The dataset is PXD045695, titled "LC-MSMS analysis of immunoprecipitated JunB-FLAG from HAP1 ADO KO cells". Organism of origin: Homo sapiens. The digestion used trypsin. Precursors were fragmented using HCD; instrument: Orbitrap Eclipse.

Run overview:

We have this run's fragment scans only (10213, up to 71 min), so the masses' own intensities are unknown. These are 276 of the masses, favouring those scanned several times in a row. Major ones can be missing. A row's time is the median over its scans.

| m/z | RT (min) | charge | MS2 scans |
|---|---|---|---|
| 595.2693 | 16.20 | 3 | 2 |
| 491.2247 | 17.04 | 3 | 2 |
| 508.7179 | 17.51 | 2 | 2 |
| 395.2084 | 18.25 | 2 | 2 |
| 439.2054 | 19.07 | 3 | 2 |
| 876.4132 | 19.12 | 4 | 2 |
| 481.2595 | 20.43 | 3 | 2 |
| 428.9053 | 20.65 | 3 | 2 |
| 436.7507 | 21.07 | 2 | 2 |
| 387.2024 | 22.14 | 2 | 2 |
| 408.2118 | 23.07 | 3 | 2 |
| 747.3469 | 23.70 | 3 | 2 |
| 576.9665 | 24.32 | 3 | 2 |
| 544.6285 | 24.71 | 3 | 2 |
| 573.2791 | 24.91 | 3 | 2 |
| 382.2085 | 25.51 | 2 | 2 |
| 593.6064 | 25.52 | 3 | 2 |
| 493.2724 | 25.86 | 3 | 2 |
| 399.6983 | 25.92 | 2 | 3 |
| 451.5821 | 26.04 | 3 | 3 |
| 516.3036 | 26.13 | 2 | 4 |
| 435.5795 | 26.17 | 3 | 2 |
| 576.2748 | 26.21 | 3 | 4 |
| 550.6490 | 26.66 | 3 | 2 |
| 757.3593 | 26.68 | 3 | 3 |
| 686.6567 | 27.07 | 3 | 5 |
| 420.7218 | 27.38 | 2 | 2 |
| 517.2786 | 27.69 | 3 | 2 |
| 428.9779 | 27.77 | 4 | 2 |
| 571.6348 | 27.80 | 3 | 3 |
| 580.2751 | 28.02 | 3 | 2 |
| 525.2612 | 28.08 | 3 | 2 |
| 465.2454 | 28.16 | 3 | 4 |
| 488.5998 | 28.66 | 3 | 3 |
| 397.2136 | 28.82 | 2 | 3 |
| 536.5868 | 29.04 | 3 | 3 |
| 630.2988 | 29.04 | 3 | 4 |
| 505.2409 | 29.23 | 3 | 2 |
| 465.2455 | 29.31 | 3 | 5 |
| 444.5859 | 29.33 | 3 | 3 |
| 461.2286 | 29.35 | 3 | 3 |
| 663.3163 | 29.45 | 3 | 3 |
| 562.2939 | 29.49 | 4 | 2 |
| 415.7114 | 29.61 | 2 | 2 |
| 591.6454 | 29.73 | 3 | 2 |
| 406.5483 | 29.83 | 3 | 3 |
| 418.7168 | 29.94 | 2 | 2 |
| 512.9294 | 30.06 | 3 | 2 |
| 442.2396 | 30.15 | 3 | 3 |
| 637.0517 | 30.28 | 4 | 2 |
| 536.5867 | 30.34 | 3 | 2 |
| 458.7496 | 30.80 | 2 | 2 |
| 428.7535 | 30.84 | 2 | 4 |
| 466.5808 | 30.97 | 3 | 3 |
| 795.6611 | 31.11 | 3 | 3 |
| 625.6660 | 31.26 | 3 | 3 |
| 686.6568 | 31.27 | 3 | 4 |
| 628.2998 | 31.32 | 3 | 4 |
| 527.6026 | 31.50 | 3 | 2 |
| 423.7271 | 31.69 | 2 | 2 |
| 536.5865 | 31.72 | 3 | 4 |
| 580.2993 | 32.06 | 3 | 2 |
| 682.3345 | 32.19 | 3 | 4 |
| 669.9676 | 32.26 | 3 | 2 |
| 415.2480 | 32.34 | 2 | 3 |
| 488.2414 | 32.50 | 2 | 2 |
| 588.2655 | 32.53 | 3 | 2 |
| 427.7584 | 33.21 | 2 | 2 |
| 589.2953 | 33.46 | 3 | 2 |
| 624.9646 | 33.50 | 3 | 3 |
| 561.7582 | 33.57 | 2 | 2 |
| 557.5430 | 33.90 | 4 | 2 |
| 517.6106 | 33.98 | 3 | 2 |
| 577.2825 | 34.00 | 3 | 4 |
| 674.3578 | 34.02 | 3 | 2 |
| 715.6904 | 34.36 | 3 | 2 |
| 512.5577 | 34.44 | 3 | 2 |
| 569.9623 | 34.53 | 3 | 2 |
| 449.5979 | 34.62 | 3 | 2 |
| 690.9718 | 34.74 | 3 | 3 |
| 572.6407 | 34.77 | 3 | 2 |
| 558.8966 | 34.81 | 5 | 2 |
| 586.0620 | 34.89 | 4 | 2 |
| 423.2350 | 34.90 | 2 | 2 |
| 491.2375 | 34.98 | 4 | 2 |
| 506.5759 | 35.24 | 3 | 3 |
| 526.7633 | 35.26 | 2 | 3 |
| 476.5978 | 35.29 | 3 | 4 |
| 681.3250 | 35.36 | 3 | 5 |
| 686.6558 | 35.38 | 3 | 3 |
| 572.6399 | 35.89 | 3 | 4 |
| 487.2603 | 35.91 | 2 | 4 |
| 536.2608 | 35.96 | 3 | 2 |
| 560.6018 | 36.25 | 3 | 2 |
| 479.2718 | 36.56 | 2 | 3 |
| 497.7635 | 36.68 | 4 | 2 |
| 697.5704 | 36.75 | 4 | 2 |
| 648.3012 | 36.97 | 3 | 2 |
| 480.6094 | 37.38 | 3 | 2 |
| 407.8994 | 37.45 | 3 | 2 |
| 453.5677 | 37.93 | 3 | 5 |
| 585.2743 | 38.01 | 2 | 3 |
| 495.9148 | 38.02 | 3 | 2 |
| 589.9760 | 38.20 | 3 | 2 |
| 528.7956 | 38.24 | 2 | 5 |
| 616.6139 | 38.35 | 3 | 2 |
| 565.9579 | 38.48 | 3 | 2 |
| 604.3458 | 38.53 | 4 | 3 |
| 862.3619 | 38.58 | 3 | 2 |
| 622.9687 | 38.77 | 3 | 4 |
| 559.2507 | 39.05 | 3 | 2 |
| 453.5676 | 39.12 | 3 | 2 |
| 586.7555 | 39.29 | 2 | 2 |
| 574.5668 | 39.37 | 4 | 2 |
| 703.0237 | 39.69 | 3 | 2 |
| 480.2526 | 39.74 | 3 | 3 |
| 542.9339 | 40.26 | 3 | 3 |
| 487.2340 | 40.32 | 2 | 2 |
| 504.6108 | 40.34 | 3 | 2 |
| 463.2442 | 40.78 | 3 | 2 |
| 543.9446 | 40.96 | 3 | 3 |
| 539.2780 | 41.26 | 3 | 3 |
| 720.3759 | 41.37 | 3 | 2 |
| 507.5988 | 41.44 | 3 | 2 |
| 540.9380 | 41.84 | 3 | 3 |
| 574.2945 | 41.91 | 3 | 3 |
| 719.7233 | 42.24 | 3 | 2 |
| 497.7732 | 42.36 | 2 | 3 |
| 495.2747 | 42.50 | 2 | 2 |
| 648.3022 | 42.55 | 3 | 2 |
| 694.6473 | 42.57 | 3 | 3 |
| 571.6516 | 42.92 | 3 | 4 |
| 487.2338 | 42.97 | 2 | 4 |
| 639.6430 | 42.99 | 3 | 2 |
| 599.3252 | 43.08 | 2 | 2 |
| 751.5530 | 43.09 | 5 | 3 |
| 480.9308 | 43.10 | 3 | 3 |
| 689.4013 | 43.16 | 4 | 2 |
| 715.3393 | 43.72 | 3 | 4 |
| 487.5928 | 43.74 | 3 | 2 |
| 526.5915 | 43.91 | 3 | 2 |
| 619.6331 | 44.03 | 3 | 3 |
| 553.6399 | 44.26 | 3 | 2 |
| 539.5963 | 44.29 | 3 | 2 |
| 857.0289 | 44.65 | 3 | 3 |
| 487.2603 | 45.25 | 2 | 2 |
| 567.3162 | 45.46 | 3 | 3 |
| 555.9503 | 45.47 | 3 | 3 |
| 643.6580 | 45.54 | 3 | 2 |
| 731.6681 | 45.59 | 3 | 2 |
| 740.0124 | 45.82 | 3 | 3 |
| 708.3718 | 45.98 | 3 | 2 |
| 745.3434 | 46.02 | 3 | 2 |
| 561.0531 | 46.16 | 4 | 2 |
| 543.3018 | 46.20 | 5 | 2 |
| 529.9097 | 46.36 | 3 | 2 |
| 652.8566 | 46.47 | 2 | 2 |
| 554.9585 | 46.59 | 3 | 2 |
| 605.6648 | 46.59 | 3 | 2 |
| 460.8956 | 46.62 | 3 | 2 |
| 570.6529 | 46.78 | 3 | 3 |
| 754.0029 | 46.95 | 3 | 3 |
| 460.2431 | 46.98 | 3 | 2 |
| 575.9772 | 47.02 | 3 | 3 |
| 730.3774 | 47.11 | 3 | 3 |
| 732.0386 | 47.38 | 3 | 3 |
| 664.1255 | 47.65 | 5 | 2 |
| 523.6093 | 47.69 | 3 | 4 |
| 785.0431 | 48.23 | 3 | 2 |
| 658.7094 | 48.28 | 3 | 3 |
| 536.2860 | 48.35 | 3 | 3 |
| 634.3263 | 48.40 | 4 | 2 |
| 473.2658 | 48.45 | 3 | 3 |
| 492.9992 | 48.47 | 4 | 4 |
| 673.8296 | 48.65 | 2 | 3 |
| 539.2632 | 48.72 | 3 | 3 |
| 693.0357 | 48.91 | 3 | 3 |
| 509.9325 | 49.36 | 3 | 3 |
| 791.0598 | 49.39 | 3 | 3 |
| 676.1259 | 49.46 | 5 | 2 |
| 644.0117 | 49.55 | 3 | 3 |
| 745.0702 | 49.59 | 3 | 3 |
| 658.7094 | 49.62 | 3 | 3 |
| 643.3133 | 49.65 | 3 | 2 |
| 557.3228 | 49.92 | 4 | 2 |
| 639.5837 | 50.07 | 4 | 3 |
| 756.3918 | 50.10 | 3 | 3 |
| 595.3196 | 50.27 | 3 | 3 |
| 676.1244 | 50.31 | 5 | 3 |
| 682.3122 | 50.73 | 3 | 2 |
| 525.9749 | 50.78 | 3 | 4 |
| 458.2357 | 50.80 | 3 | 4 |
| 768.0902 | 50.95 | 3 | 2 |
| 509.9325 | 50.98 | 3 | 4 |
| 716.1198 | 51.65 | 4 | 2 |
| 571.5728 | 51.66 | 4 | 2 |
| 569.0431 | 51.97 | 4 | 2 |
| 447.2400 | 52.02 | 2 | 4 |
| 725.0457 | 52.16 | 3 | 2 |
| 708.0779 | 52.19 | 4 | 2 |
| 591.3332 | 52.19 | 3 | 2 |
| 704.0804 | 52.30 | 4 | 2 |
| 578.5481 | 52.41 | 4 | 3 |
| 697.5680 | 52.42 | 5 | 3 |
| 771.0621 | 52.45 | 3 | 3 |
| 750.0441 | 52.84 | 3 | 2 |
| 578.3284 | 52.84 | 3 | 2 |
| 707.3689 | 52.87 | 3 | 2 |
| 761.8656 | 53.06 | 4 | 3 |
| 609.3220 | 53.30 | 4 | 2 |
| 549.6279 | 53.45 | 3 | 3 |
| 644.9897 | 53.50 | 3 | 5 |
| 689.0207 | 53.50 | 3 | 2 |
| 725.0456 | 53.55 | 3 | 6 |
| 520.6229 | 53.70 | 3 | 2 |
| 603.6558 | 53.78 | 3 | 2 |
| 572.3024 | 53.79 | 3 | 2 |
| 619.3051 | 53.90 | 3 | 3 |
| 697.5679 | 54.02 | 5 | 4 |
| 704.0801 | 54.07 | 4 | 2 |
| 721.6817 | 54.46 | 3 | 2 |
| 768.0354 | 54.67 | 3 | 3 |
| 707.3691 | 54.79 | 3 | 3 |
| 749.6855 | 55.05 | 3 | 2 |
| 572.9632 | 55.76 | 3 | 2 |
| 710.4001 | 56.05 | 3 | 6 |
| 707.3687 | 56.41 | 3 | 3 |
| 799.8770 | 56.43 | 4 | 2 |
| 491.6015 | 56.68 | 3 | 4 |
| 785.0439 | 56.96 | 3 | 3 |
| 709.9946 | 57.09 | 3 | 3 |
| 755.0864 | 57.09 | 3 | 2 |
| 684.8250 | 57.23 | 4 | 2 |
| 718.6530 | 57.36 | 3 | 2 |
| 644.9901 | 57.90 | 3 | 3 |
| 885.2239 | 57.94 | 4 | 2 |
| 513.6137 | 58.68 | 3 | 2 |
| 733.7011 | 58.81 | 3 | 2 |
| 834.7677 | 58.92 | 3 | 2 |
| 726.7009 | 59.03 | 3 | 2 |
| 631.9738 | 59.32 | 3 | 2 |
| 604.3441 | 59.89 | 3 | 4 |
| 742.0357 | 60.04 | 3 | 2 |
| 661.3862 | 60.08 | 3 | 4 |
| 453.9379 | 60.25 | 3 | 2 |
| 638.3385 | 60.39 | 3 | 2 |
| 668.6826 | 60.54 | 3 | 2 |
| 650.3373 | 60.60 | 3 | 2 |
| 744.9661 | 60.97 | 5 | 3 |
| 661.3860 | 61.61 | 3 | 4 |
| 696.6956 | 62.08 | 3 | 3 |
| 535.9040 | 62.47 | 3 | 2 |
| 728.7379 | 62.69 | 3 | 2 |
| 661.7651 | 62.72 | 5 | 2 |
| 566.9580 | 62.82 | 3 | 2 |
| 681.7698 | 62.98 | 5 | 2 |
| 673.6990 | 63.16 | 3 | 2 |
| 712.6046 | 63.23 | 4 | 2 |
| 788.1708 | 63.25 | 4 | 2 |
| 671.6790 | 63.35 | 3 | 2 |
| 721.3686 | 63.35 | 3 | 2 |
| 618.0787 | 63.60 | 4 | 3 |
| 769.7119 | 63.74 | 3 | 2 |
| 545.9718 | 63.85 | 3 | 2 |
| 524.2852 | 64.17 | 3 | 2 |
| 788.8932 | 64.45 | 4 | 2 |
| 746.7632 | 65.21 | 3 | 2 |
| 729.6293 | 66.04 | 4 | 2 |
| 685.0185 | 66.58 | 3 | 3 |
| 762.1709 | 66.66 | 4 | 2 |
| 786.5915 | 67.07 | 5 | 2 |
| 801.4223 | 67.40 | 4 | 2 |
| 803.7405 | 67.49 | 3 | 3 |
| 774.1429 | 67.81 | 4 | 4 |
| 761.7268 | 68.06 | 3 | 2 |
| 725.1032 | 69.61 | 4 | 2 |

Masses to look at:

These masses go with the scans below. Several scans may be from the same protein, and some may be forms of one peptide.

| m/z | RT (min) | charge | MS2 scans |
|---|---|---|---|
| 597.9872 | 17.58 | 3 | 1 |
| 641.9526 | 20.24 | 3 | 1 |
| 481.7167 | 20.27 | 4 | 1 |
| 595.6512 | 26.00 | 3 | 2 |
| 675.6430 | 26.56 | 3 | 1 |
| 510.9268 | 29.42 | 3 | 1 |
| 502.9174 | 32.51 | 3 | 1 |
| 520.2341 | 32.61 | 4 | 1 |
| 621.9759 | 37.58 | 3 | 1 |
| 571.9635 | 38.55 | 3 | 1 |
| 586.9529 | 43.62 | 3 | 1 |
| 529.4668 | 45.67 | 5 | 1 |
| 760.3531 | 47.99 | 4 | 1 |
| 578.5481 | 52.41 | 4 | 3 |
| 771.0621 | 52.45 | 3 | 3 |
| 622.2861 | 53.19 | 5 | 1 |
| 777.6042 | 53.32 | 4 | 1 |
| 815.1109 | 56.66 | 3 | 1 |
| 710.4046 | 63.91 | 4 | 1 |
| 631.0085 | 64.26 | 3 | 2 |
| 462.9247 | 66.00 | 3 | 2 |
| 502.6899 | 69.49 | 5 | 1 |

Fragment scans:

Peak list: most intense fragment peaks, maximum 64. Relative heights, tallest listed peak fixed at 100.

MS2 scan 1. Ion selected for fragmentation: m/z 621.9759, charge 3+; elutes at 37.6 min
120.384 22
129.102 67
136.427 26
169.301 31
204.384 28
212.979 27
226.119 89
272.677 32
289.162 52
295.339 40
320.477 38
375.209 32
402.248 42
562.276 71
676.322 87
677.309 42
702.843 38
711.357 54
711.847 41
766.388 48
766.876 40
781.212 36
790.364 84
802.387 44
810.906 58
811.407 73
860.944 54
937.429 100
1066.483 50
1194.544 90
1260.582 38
Best candidate: GSVAQKVQEFNNC(+57.02)LNR (0.99)
Fragment assignments:
289.162 y2
402.248 y3
562.276 y4
676.322 y5
790.364 y6
937.429 y7
1066.483 y8
1194.544 y9
711.357 y11 2+
810.906 y13 2+
702.843 y11-NH3 2+
766.388 y12-H2O 2+
766.876 y12-NH3 2+
802.387 y13-NH3 2+
226.119 b3-H2O
811.407 y13 2+ isotope

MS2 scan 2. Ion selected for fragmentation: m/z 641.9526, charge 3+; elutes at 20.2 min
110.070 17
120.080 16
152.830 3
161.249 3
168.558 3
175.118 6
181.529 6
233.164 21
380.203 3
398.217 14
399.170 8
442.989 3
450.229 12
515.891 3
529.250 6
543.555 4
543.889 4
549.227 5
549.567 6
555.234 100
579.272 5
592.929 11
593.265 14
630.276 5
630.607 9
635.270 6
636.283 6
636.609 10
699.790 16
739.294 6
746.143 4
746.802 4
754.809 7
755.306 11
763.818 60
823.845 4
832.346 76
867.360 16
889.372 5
Best candidate: FLHQERMDQC(+57.02)ESSTR (0.99)
Fragment assignments:
175.118 y1
450.229 y4
579.272 y5
867.360 y7
635.270 y10 2+
699.790 y11 2+
763.818 y12 2+
832.346 y13 2+
555.234 y13 3+
592.929 y14 3+
398.217 b3
529.250 b8 2+
754.809 y12-H2O 2+
755.306 y12-NH3 2+
380.203 b3-H2O
233.164 a2
110.070 Imm-H
120.080 Imm-F
593.265 y14 3+ isotope

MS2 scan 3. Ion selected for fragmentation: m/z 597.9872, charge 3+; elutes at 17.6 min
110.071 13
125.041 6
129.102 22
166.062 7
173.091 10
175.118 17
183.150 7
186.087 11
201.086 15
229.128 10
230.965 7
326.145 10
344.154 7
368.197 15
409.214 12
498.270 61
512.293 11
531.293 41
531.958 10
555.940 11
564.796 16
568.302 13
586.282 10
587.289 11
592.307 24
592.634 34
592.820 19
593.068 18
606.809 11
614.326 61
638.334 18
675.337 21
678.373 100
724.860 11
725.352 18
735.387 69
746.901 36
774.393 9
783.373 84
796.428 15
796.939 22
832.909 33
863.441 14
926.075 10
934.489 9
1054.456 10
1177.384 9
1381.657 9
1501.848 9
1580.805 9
Best candidate: AEVHKVSRPENEQLR (0.90)
Fragment assignments:
175.118 y1
564.796 y9 2+
614.326 y10 2+
678.373 y11 2+
746.901 y12 2+
498.270 y12 3+
796.428 y13 2+
531.293 y13 3+
201.086 b2
173.091 a2
592.307 precursor-NH3 3+
110.071 Imm-H

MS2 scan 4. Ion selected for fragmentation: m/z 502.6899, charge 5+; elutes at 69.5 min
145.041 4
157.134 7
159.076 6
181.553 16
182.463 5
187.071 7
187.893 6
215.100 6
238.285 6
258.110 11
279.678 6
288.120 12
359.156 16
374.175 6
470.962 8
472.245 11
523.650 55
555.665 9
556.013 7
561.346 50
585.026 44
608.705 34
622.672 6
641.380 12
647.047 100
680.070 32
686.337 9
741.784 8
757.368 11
Best candidate: TGEAIVDAALSALRQLVKDRLGGR (0.90)
Fragment assignments:
279.678 y5 2+
470.962 y12 3+
523.650 y14 3+
561.346 y15 3+
585.026 y16 3+
608.705 y17 3+
647.047 y18 3+
680.070 y19 3+
159.076 b2
288.120 b3
359.156 b4
472.245 b5
686.337 b7
757.368 b8
187.071 internal-GE
258.110 internal-GEA

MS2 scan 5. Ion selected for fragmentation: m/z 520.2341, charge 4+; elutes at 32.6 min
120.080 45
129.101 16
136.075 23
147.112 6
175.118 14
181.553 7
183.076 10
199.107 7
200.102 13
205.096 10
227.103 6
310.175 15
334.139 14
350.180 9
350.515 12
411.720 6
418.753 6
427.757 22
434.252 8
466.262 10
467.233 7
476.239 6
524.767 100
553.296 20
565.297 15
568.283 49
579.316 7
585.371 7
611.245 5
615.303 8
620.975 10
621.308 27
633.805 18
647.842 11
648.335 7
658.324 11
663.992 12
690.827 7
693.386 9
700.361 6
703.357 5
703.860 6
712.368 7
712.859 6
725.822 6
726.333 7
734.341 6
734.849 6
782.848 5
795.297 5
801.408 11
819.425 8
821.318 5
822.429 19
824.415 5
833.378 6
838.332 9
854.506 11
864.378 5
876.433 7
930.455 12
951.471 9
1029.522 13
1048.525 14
Best candidate: FGEYNSNMSPEEKMMKR (0.99)
Fragment assignments:
175.118 y1
434.252 y3
565.297 y4
693.386 y5
822.429 y6
411.720 y6 2+
951.471 y7
476.239 y7 2+
1048.525 y8
524.767 y8 2+
350.180 y8 3+
568.283 y9 2+
633.805 y10 2+
690.827 y11 2+
734.341 y12 2+
205.096 b2
334.139 b3
611.245 b5
467.233 y7-H2O 2+
725.822 y12-NH3 2+
782.848 y13-NH3 2+
864.378 y14-NH3 2+
795.297 b7-NH3
199.107 internal-PE-CO
227.103 internal-PE
120.080 Imm-F
136.075 Imm-Y
350.515 y8 3+ isotope
734.849 y12 2+ isotope

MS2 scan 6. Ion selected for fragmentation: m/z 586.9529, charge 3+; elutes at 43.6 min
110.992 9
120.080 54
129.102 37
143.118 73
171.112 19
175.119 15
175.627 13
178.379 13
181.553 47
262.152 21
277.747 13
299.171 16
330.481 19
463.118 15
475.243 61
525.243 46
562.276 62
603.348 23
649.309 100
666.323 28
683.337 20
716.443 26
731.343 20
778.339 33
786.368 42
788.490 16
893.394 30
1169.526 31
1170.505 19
Best candidate: GLQYKYLDESSGGWR (0.99)
Fragment assignments:
175.119 y1
475.243 y4
562.276 y5
649.309 y6
778.339 y7
1169.526 y10
171.112 b2
299.171 b3
786.368 y13-NH3 2+
143.118 a2

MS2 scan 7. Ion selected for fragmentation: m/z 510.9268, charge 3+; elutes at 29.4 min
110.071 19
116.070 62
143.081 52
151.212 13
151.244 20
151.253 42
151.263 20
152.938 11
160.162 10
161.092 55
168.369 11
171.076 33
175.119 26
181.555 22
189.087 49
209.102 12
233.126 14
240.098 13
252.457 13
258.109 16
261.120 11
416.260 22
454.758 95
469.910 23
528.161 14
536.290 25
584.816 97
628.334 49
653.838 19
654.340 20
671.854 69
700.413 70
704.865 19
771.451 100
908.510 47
Best candidate: STSSPYHAGNLLQR (0.99)
Fragment assignments:
175.119 y1
416.260 y3
700.413 y6
771.451 y7
908.510 y8
454.758 y8 2+
536.290 y9 2+
584.816 y10 2+
628.334 y11 2+
671.854 y12 2+
189.087 b2
171.076 b2-H2O
258.109 b3-H2O
161.092 a2
209.102 internal-HA
110.071 Imm-H

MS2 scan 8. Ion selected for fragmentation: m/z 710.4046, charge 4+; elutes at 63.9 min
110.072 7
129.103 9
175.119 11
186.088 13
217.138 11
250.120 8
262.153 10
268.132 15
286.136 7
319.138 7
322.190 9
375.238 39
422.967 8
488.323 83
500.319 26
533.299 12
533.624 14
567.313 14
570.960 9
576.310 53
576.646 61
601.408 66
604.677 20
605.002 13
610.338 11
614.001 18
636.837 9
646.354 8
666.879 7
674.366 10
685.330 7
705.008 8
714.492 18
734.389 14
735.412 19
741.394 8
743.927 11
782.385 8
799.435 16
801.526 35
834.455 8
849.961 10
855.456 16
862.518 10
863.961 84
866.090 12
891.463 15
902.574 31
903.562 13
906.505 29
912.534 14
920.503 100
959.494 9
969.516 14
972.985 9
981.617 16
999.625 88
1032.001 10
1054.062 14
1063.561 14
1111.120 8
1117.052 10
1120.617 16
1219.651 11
Best candidate: GQLKQWLDLHLHQEIPTSLLILSR (0.99)
Fragment assignments:
175.119 y1
262.153 y2
375.238 y3
488.323 y4
601.408 y5
714.492 y6
801.526 y7
902.574 y8
999.625 y9
500.319 y9 2+
186.088 b2
969.516 b8
1219.651 b10
610.338 b10 2+
666.879 b11 2+
735.412 b12 2+
799.435 b13 2+
533.299 b13 3+
863.961 b14 2+
576.310 b14 3+
920.503 b15 2+
614.001 b15 3+
646.354 b16 3+
981.617 y9-H2O
855.456 b14-NH3 2+
1054.062 b18-H2O 2+
110.072 Imm-H
576.646 b14 3+ isotope

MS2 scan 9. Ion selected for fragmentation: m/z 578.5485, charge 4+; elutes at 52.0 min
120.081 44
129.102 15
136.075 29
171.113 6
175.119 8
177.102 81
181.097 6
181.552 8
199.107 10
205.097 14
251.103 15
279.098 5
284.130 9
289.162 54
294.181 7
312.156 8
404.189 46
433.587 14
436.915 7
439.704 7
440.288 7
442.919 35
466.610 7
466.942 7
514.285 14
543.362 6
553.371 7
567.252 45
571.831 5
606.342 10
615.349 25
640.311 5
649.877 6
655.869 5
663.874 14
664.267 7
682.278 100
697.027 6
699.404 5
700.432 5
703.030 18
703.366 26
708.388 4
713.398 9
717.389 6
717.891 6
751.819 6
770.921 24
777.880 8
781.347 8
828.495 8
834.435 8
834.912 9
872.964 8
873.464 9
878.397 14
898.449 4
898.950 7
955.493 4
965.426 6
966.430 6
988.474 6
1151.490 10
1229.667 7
Best candidate: GFPTIKIFQKGESPVDYDGGR (0.99)
Fragment assignments:
175.119 y1
289.162 y3
404.189 y4
567.252 y5
284.130 y5 2+
682.278 y6
781.347 y7
878.397 y8
439.704 y8 2+
965.426 y9
1151.490 y11
898.449 y16 2+
703.030 y19 3+
205.097 b2
717.389 b13 2+
872.964 b16 2+
664.267 y6-H2O
708.388 b13-H2O 2+
177.102 a2
171.113 internal-PT-CO
181.097 internal-PT-H2O
199.107 internal-PT
251.103 internal-DY-CO
279.098 internal-DY
312.156 internal-PVD
440.288 internal-PTIK
553.371 internal-PTIKI
120.081 Imm-F
136.075 Imm-Y
703.366 y19 3+ isotope
717.891 b13 2+ isotope
873.464 b16 2+ isotope
898.950 y16 2+ isotope
966.430 y9 isotope

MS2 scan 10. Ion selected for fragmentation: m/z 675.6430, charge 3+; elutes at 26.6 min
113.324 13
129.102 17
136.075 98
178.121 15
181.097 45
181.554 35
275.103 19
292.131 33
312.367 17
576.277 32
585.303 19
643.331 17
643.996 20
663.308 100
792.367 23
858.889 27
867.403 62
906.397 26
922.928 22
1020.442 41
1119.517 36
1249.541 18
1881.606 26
Best candidate: YQDIEKEVNNESGESQR (0.90)
Fragment assignments:
576.277 y5
663.308 y6
906.397 y8
1020.442 y9
867.403 y15 2+
292.131 b2
858.889 y15-NH3 2+
922.928 y16-NH3 2+
275.103 b2-NH3
136.075 Imm-Y

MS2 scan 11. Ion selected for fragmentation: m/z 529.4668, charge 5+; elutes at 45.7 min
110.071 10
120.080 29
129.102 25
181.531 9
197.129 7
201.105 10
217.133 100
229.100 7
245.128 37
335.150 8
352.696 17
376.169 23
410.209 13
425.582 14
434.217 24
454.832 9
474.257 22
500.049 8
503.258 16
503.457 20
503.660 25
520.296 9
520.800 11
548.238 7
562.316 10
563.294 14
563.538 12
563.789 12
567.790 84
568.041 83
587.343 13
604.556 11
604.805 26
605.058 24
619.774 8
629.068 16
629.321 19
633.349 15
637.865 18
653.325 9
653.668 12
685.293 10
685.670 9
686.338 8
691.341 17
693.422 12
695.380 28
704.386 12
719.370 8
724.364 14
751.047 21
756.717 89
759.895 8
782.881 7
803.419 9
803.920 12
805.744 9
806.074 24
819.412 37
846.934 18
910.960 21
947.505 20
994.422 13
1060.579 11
Best candidate: MPFPVNHGASSEDTLLKDAAKVC(+57.02)R (0.99)
Fragment assignments:
335.150 y2
434.217 y3
562.316 y4
633.349 y5
704.386 y6
352.696 y6 2+
819.412 y7
410.209 y7 2+
947.505 y8
474.257 y8 2+
1060.579 y9
587.343 y10 2+
637.865 y11 2+
425.582 y11 3+
695.380 y12 2+
759.895 y13 2+
803.419 y14 2+
846.934 y15 2+
910.960 y17 2+
653.325 y18 3+
691.341 y19 3+
724.364 y20 3+
756.717 y21 3+
805.744 y22 3+
503.258 y23 5+
229.100 b2
376.169 b3
686.338 b6
685.293 b13 2+
201.105 a2
197.129 internal-PV
217.133 internal-PF-CO
245.128 internal-PF
110.071 Imm-H
120.080 Imm-F
503.457 y23 5+ isotope
503.660 y23 5+ 2nd isotope
803.920 y14 2+ isotope
806.074 y22 3+ isotope

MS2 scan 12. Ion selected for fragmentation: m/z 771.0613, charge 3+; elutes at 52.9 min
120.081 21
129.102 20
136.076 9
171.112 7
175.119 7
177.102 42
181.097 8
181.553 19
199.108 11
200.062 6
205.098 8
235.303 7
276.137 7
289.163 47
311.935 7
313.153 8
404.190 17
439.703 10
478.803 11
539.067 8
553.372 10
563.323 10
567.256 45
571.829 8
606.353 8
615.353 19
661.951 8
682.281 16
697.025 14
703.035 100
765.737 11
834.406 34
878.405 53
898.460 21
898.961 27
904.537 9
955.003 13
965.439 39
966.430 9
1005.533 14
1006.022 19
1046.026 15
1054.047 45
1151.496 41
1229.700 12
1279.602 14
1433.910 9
The same neutral mass as scan 9, at another charge. Shared peaks include scan 9's y5, y6, y8, y8 2+, y9, y11, y16 2+ and y19 3+.
Best candidate: GFPTIKIFQKGESPVDYDGGR (0.99)
Fragment assignments:
175.119 y1
289.163 y3
404.190 y4
567.256 y5
682.281 y6
878.405 y8
439.703 y8 2+
965.439 y9
1151.496 y11
1279.602 y12
834.406 y15 2+
898.460 y16 2+
955.003 y17 2+
1005.533 y18 2+
1054.047 y19 2+
703.035 y19 3+
205.098 b2
904.537 b8
177.102 a2
171.112 internal-PT-CO
181.097 internal-PT-H2O
199.108 internal-PT
276.137 internal-FQ
553.372 internal-PTIKI
120.081 Imm-F
136.076 Imm-Y
898.961 y16 2+ isotope

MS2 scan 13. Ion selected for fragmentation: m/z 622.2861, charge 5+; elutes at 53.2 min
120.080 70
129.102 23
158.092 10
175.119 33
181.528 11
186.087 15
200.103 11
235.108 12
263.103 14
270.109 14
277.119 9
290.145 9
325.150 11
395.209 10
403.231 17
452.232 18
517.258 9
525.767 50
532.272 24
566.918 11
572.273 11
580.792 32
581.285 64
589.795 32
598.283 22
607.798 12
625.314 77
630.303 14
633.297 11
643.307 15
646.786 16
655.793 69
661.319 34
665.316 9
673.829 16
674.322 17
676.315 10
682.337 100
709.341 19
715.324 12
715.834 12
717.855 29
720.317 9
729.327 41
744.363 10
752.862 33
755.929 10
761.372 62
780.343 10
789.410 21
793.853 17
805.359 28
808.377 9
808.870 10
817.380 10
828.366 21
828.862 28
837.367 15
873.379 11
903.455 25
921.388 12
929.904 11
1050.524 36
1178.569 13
Best candidate: DGPMKFEKDFDFESANAQFNKEEIDR (0.99)
Fragment assignments:
175.119 y1
290.145 y2
403.231 y3
532.272 y4
661.319 y5
789.410 y6
395.209 y6 2+
903.455 y7
452.232 y7 2+
1050.524 y8
525.767 y8 2+
1178.569 y9
589.795 y9 2+
625.314 y10 2+
682.337 y11 2+
717.855 y12 2+
761.372 y13 2+
270.109 b3
676.315 b6
805.359 b7
598.283 b10 2+
655.793 b11 2+
729.327 b12 2+
793.853 b13 2+
837.367 b14 2+
929.904 b16 2+
158.092 y1-NH3
643.307 y5-H2O
517.258 y8-NH3 2+
580.792 y9-H2O 2+
581.285 y9-NH3 2+
673.829 y11-NH3 2+
709.341 y12-NH3 2+
752.862 y13-NH3 2+
817.380 y14-NH3 2+
646.786 b11-H2O 2+
720.317 b12-H2O 2+
828.366 b14-H2O 2+
828.862 b14-NH3 2+
921.388 b16-NH3 2+
186.087 internal-AN
200.103 internal-AQ
235.108 internal-DF-CO
263.103 internal-DF
277.119 internal-FE
120.080 Imm-F

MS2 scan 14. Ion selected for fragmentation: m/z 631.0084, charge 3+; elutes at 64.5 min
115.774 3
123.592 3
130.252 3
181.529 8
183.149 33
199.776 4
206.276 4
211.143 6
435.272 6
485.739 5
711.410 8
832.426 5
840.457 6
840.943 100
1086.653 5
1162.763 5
Best candidate: PIPPRDEVFEYIIFR (0.90)
Fragment assignments:
435.272 y3
711.410 y5
840.457 y6
840.943 y13 2+
211.143 b2
832.426 y13-NH3 2+
183.149 a2

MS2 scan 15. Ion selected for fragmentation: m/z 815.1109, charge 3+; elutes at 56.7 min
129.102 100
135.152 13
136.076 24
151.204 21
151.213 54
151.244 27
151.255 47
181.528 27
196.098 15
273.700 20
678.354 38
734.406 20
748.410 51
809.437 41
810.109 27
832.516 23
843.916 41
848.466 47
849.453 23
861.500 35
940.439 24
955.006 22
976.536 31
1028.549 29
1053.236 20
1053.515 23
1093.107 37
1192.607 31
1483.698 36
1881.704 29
Best candidate: KMKFALLKGSFSEQGINEFLR (0.90)
Fragment assignments:
678.354 y5
848.466 y7
976.536 y8
1192.607 y10
1483.698 y13
955.006 y17 2+
1028.549 y18 2+
832.516 b7
734.406 b13 2+
809.437 precursor-NH3 3+

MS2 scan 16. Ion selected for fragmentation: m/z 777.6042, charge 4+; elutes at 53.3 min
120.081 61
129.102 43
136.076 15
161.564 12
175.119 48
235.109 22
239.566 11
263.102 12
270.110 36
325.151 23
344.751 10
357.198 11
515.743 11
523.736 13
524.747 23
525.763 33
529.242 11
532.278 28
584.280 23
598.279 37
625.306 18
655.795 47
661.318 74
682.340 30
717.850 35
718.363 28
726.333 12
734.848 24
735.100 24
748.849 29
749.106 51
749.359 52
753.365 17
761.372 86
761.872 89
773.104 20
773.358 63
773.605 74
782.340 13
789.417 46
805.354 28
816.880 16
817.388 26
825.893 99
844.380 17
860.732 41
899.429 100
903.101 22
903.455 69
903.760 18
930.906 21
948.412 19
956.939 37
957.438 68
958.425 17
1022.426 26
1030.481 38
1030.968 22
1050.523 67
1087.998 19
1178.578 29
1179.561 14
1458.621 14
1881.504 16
Same neutral mass as scan 13, at another charge and at about the same time. Shared peaks include scan 13's y7, y8, y8 2+, y9, y10 2+, y11 2+, y12 2+ and y13 2+.
Best candidate: DGPMKFEKDFDFESANAQFNKEEIDR (0.99)
Fragment assignments:
175.119 y1
532.278 y4
661.318 y5
789.417 y6
903.455 y7
1050.523 y8
525.763 y8 2+
1178.578 y9
625.306 y10 2+
682.340 y11 2+
717.850 y12 2+
761.372 y13 2+
825.893 y14 2+
899.429 y15 2+
956.939 y16 2+
1030.481 y17 2+
1087.998 y18 2+
903.101 y22 3+
748.849 y25 4+
270.110 b3
529.242 b5
805.354 b7
524.747 b9 2+
598.279 b10 2+
655.795 b11 2+
816.880 y14-H2O 2+
817.388 y14-NH3 2+
948.412 y16-NH3 2+
515.743 b9-H2O 2+
1458.621 b25-NH3 2+
773.104 precursor-H2O 4+
773.358 precursor-NH3 4+
235.109 internal-DF-CO
263.102 internal-DF
357.198 internal-PMK
120.081 Imm-F
749.106 y25 4+ isotope
749.359 y25 4+ 2nd isotope
761.872 y13 2+ isotope
773.605 precursor-NH3 4+ isotope
957.438 y16 2+ isotope

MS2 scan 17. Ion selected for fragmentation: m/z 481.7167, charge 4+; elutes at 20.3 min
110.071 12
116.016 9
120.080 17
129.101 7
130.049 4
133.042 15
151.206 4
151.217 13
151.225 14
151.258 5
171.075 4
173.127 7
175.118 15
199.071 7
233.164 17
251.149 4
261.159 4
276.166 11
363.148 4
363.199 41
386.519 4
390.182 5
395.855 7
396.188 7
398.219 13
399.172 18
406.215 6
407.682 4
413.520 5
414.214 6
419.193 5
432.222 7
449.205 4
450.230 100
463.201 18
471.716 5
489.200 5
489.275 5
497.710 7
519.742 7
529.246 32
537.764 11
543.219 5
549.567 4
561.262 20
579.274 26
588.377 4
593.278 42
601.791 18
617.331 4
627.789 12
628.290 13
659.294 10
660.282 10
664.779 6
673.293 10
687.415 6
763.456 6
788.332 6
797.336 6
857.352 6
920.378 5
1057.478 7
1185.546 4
The same neutral mass as scan 2, at another charge and at about the same time. Recurring here: that scan's b3, b8 2+, y1, y4 and y5.
Best candidate: FLHQERMDQC(+57.02)ESSTR (0.99)
Fragment assignments:
175.118 y1
276.166 y2
363.199 y3
450.230 y4
579.274 y5
261.159 b2
398.219 b3
406.215 b6 2+
1057.478 b8
529.246 b8 2+
1185.546 b9
593.278 b9 2+
395.855 b9 3+
673.293 b10 2+
432.222 y4-H2O
561.262 y5-H2O
664.779 b10-NH3 2+
233.164 a2
251.149 internal-LH
110.071 Imm-H
120.080 Imm-F
133.042 Imm-C(cam)
396.188 b9 3+ isotope

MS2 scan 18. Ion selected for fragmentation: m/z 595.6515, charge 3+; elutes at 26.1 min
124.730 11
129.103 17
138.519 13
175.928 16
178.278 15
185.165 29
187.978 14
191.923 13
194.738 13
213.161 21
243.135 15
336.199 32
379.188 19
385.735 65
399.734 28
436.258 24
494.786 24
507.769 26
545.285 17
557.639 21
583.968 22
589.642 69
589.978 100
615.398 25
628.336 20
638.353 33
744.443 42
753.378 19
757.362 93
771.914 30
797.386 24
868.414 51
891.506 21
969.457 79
Best candidate: GGPAKANSNPFEVKVNR (0.90)
Fragment assignments:
615.398 y5
744.443 y6
891.506 y7
494.786 y8 2+
557.639 y15 3+
589.978 precursor-NH3 3+

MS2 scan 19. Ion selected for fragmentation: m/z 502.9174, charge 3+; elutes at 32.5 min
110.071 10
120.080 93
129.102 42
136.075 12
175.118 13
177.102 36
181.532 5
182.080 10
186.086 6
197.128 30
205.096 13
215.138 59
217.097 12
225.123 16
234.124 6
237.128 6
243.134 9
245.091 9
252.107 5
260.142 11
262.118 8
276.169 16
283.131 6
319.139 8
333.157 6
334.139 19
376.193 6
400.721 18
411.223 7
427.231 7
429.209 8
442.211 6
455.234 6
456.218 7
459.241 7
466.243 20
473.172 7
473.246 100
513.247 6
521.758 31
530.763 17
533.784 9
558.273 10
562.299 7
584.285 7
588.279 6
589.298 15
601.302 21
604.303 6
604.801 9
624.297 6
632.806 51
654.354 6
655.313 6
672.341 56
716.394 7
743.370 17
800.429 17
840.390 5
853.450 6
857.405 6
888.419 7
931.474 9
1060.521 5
Best candidate: ELGFEMKAQPSNR (0.99)
Fragment assignments:
175.118 y1
376.193 y3
473.246 y4
237.128 y4 2+
601.302 y5
672.341 y6
800.429 y7
400.721 y7 2+
931.474 y8
466.243 y8 2+
1060.521 y9
530.763 y9 2+
604.303 y10 2+
632.806 y11 2+
243.134 b2
455.234 y4-H2O
456.218 y4-NH3
584.285 y5-NH3
655.313 y6-NH3
521.758 y9-H2O 2+
624.297 y11-NH3 2+
225.123 b2-H2O
429.209 b4-H2O
888.419 b8-H2O
215.138 a2
177.102 internal-GF-CO
205.096 internal-GF
260.142 internal-MK
334.139 internal-GFE
459.241 internal-MKAQ
120.080 Imm-F
604.801 y10 2+ isotope

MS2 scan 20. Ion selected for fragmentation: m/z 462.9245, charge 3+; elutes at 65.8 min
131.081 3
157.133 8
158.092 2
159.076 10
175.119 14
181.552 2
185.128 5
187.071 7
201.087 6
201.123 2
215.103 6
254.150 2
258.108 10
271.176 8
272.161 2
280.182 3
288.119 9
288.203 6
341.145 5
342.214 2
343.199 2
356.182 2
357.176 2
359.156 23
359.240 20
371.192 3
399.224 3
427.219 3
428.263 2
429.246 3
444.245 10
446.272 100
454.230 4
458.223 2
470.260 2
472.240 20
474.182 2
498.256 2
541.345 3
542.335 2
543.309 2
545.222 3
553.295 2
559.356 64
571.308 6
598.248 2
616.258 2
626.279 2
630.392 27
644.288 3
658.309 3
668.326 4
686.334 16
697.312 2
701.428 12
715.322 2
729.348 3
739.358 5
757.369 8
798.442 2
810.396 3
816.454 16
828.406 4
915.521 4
Against scan 4, the neutral mass is about 1122.66 Da lighter. Shared peaks include that scan's b2, b3, b4, b5, b7 and b8.
Best candidate: TGEAIVDAALSALR (0.99)
Fragment assignments:
175.119 y1
288.203 y2
359.240 y3
446.272 y4
559.356 y5
280.182 y5 2+
630.392 y6
701.428 y7
816.454 y8
915.521 y9
159.076 b2
288.119 b3
359.156 b4
472.240 b5
571.308 b6
686.334 b7
757.369 b8
828.406 b9
158.092 y1-NH3
271.176 y2-NH3
342.214 y3-NH3
428.263 y4-H2O
429.246 y4-NH3
541.345 y5-H2O
798.442 y8-H2O
341.145 b4-H2O
454.230 b5-H2O
553.295 b6-H2O
668.326 b7-H2O
739.358 b8-H2O
810.396 b9-H2O
131.081 a2
444.245 a5
543.309 a6
157.133 internal-AI-CO
185.128 internal-AI
187.071 internal-GE
201.087 internal-EA
201.123 internal-LS
215.103 internal-VD
254.150 internal-ALS-H2O
258.108 internal-GEA
272.161 internal-ALS
343.199 internal-AALS
357.176 internal-VDAA
371.192 internal-GEAI
399.224 internal-AIVD

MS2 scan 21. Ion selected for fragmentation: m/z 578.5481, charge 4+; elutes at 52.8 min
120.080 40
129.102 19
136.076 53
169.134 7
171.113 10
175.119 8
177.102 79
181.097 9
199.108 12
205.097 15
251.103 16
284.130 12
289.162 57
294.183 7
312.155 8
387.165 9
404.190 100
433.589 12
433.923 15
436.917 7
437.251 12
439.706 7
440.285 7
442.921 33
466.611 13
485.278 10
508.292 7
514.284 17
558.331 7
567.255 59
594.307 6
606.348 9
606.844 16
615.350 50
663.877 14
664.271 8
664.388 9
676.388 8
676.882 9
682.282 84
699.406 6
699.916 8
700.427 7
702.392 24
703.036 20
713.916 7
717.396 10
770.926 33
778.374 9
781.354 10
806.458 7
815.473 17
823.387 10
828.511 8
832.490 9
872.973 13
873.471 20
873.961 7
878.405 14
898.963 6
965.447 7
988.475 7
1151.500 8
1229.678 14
Same neutral mass as scan 12, at another charge and at about the same time. The peaks in common include that scan's y4, y5, y6, y8, y8 2+, y9, y11 and y19 3+.
Best candidate: GFPTIKIFQKGESPVDYDGGR (0.99)
Fragment assignments:
175.119 y1
289.162 y3
404.190 y4
567.255 y5
284.130 y5 2+
682.282 y6
781.354 y7
878.405 y8
439.706 y8 2+
965.447 y9
1151.500 y11
703.036 y19 3+
205.097 b2
717.396 b13 2+
872.973 b16 2+
387.165 y4-NH3
664.271 y6-H2O
508.292 b9-NH3 2+
806.458 b15-H2O 2+
177.102 a2
171.113 internal-PT-CO
181.097 internal-PT-H2O
199.108 internal-PT
312.155 internal-PVD
440.285 internal-PTIK
120.080 Imm-F
136.076 Imm-Y
873.471 b16 2+ isotope

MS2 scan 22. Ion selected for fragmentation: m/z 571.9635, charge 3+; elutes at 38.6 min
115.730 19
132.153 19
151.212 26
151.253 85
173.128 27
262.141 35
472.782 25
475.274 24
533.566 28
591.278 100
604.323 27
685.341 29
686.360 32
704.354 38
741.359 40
Best candidate: NPNKLDINTLTGEER (0.60)
Fragment assignments:
591.278 y5
704.354 y6
686.360 y6-H2O
604.323 b11-NH3 2+

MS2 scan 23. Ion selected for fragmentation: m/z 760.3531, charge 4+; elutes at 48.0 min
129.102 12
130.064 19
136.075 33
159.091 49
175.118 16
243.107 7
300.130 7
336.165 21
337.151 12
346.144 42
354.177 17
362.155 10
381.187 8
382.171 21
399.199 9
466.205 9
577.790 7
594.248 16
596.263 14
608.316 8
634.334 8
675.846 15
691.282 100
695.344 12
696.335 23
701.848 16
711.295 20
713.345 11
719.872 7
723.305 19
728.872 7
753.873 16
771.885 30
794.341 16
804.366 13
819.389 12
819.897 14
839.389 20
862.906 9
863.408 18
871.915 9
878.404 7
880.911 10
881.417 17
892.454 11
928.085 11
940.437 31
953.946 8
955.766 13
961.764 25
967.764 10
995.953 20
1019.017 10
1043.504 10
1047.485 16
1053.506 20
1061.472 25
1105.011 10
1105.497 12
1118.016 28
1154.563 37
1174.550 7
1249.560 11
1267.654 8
Best candidate: HQEAQEAC(+57.02)SSQGLILHGSGMLLPC(+57.02)GSDR (0.90)
Fragment assignments:
175.118 y1
691.282 y6
346.144 y6 2+
804.366 y7
1249.560 y12
466.205 b4
723.305 b6
362.155 b6 2+
794.341 b7
995.953 b19 2+
1061.472 b20 2+
1118.016 b21 2+
1174.550 b22 2+

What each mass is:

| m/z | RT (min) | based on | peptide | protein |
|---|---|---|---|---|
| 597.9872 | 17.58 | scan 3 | AEVHKVSRPENEQLR | LSM14A |
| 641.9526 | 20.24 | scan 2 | FLHQERMDQC(+57.02)ESSTR | APLP1 |
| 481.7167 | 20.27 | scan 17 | FLHQERMDQC(+57.02)ESSTR | APLP1 |
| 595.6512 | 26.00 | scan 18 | GGPAKANSNPFEVKVNR | NOP14 |
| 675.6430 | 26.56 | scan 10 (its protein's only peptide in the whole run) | YQDIEKEVNNESGESQR | AVEN (rests on one peptide) |
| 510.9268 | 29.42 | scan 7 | STSSPYHAGNLLQR | PEAK1 |
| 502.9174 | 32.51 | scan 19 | ELGFEMKAQPSNR | NOP14 |
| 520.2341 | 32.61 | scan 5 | FGEYNSNMSPEEKMMKR | NOP14 |
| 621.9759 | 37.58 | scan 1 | GSVAQKVQEFNNC(+57.02)LNR | PEAK1 |
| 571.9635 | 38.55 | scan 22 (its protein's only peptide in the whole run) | NPNKLDINTLTGEER (uncertain) | CHD7, if the peptide is right (rests on one peptide) |
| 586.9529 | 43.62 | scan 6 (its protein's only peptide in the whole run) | GLQYKYLDESSGGWR | DNASE2 (rests on one peptide) |
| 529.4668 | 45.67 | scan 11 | MPFPVNHGASSEDTLLKDAAKVC(+57.02)R | UCHL1 |
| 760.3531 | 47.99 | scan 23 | HQEAQEAC(+57.02)SSQGLILHGSGMLLPC(+57.02)GSDR | APLP1 |
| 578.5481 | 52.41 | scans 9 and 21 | GFPTIKIFQKGESPVDYDGGR | PDIA6 |
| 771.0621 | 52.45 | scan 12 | GFPTIKIFQKGESPVDYDGGR | PDIA6 |
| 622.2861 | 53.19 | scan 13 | DGPMKFEKDFDFESANAQFNKEEIDR | LSM14A |
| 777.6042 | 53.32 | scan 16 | DGPMKFEKDFDFESANAQFNKEEIDR | LSM14A |
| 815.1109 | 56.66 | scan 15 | KMKFALLKGSFSEQGINEFLR | PDIA6 |
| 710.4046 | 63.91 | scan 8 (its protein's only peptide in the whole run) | GQLKQWLDLHLHQEIPTSLLILSR | LETM1 (rests on one peptide) |
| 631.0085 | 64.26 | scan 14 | PIPPRDEVFEYIIFR | LSM14A |
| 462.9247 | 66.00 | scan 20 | TGEAIVDAALSALR | PDIA6 |
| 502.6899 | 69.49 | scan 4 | TGEAIVDAALSALRQLVKDRLGGR | PDIA6 |

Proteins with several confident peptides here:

- Scans 1 and 7: 2 peptides of Inactive tyrosine-protein kinase PEAK1 (PEAK1, Q9H792). These scans cover residues 700-715 and 875-888 of its 1746 residues.
- Scans 2, 17 and 23: 2 peptides of Amyloid beta precursor like protein 1 (APLP1, P51693). These scans cover residues 158-172 and 174-201 of its 650 residues.
- Scans 3, 13, 14 and 16: 3 peptides of Protein LSM14 homolog A (LSM14A, Q8ND56). These scans cover residues 54-68, 239-253 and 287-312 of its 463 residues.
- Scans 4, 9, 12, 15, 20 and 21: 4 peptides of Protein disulfide-isomerase A6 (PDIA6, Q15084). These scans cover residues 119-142, 236-256 and 366-386 of its 440 residues.
- Scans 5, 18 and 19: 3 peptides of Nucleolar protein 14 (NOP14, P78316). These scans cover residues 22-38, 88-104 and 259-271 of its 857 residues.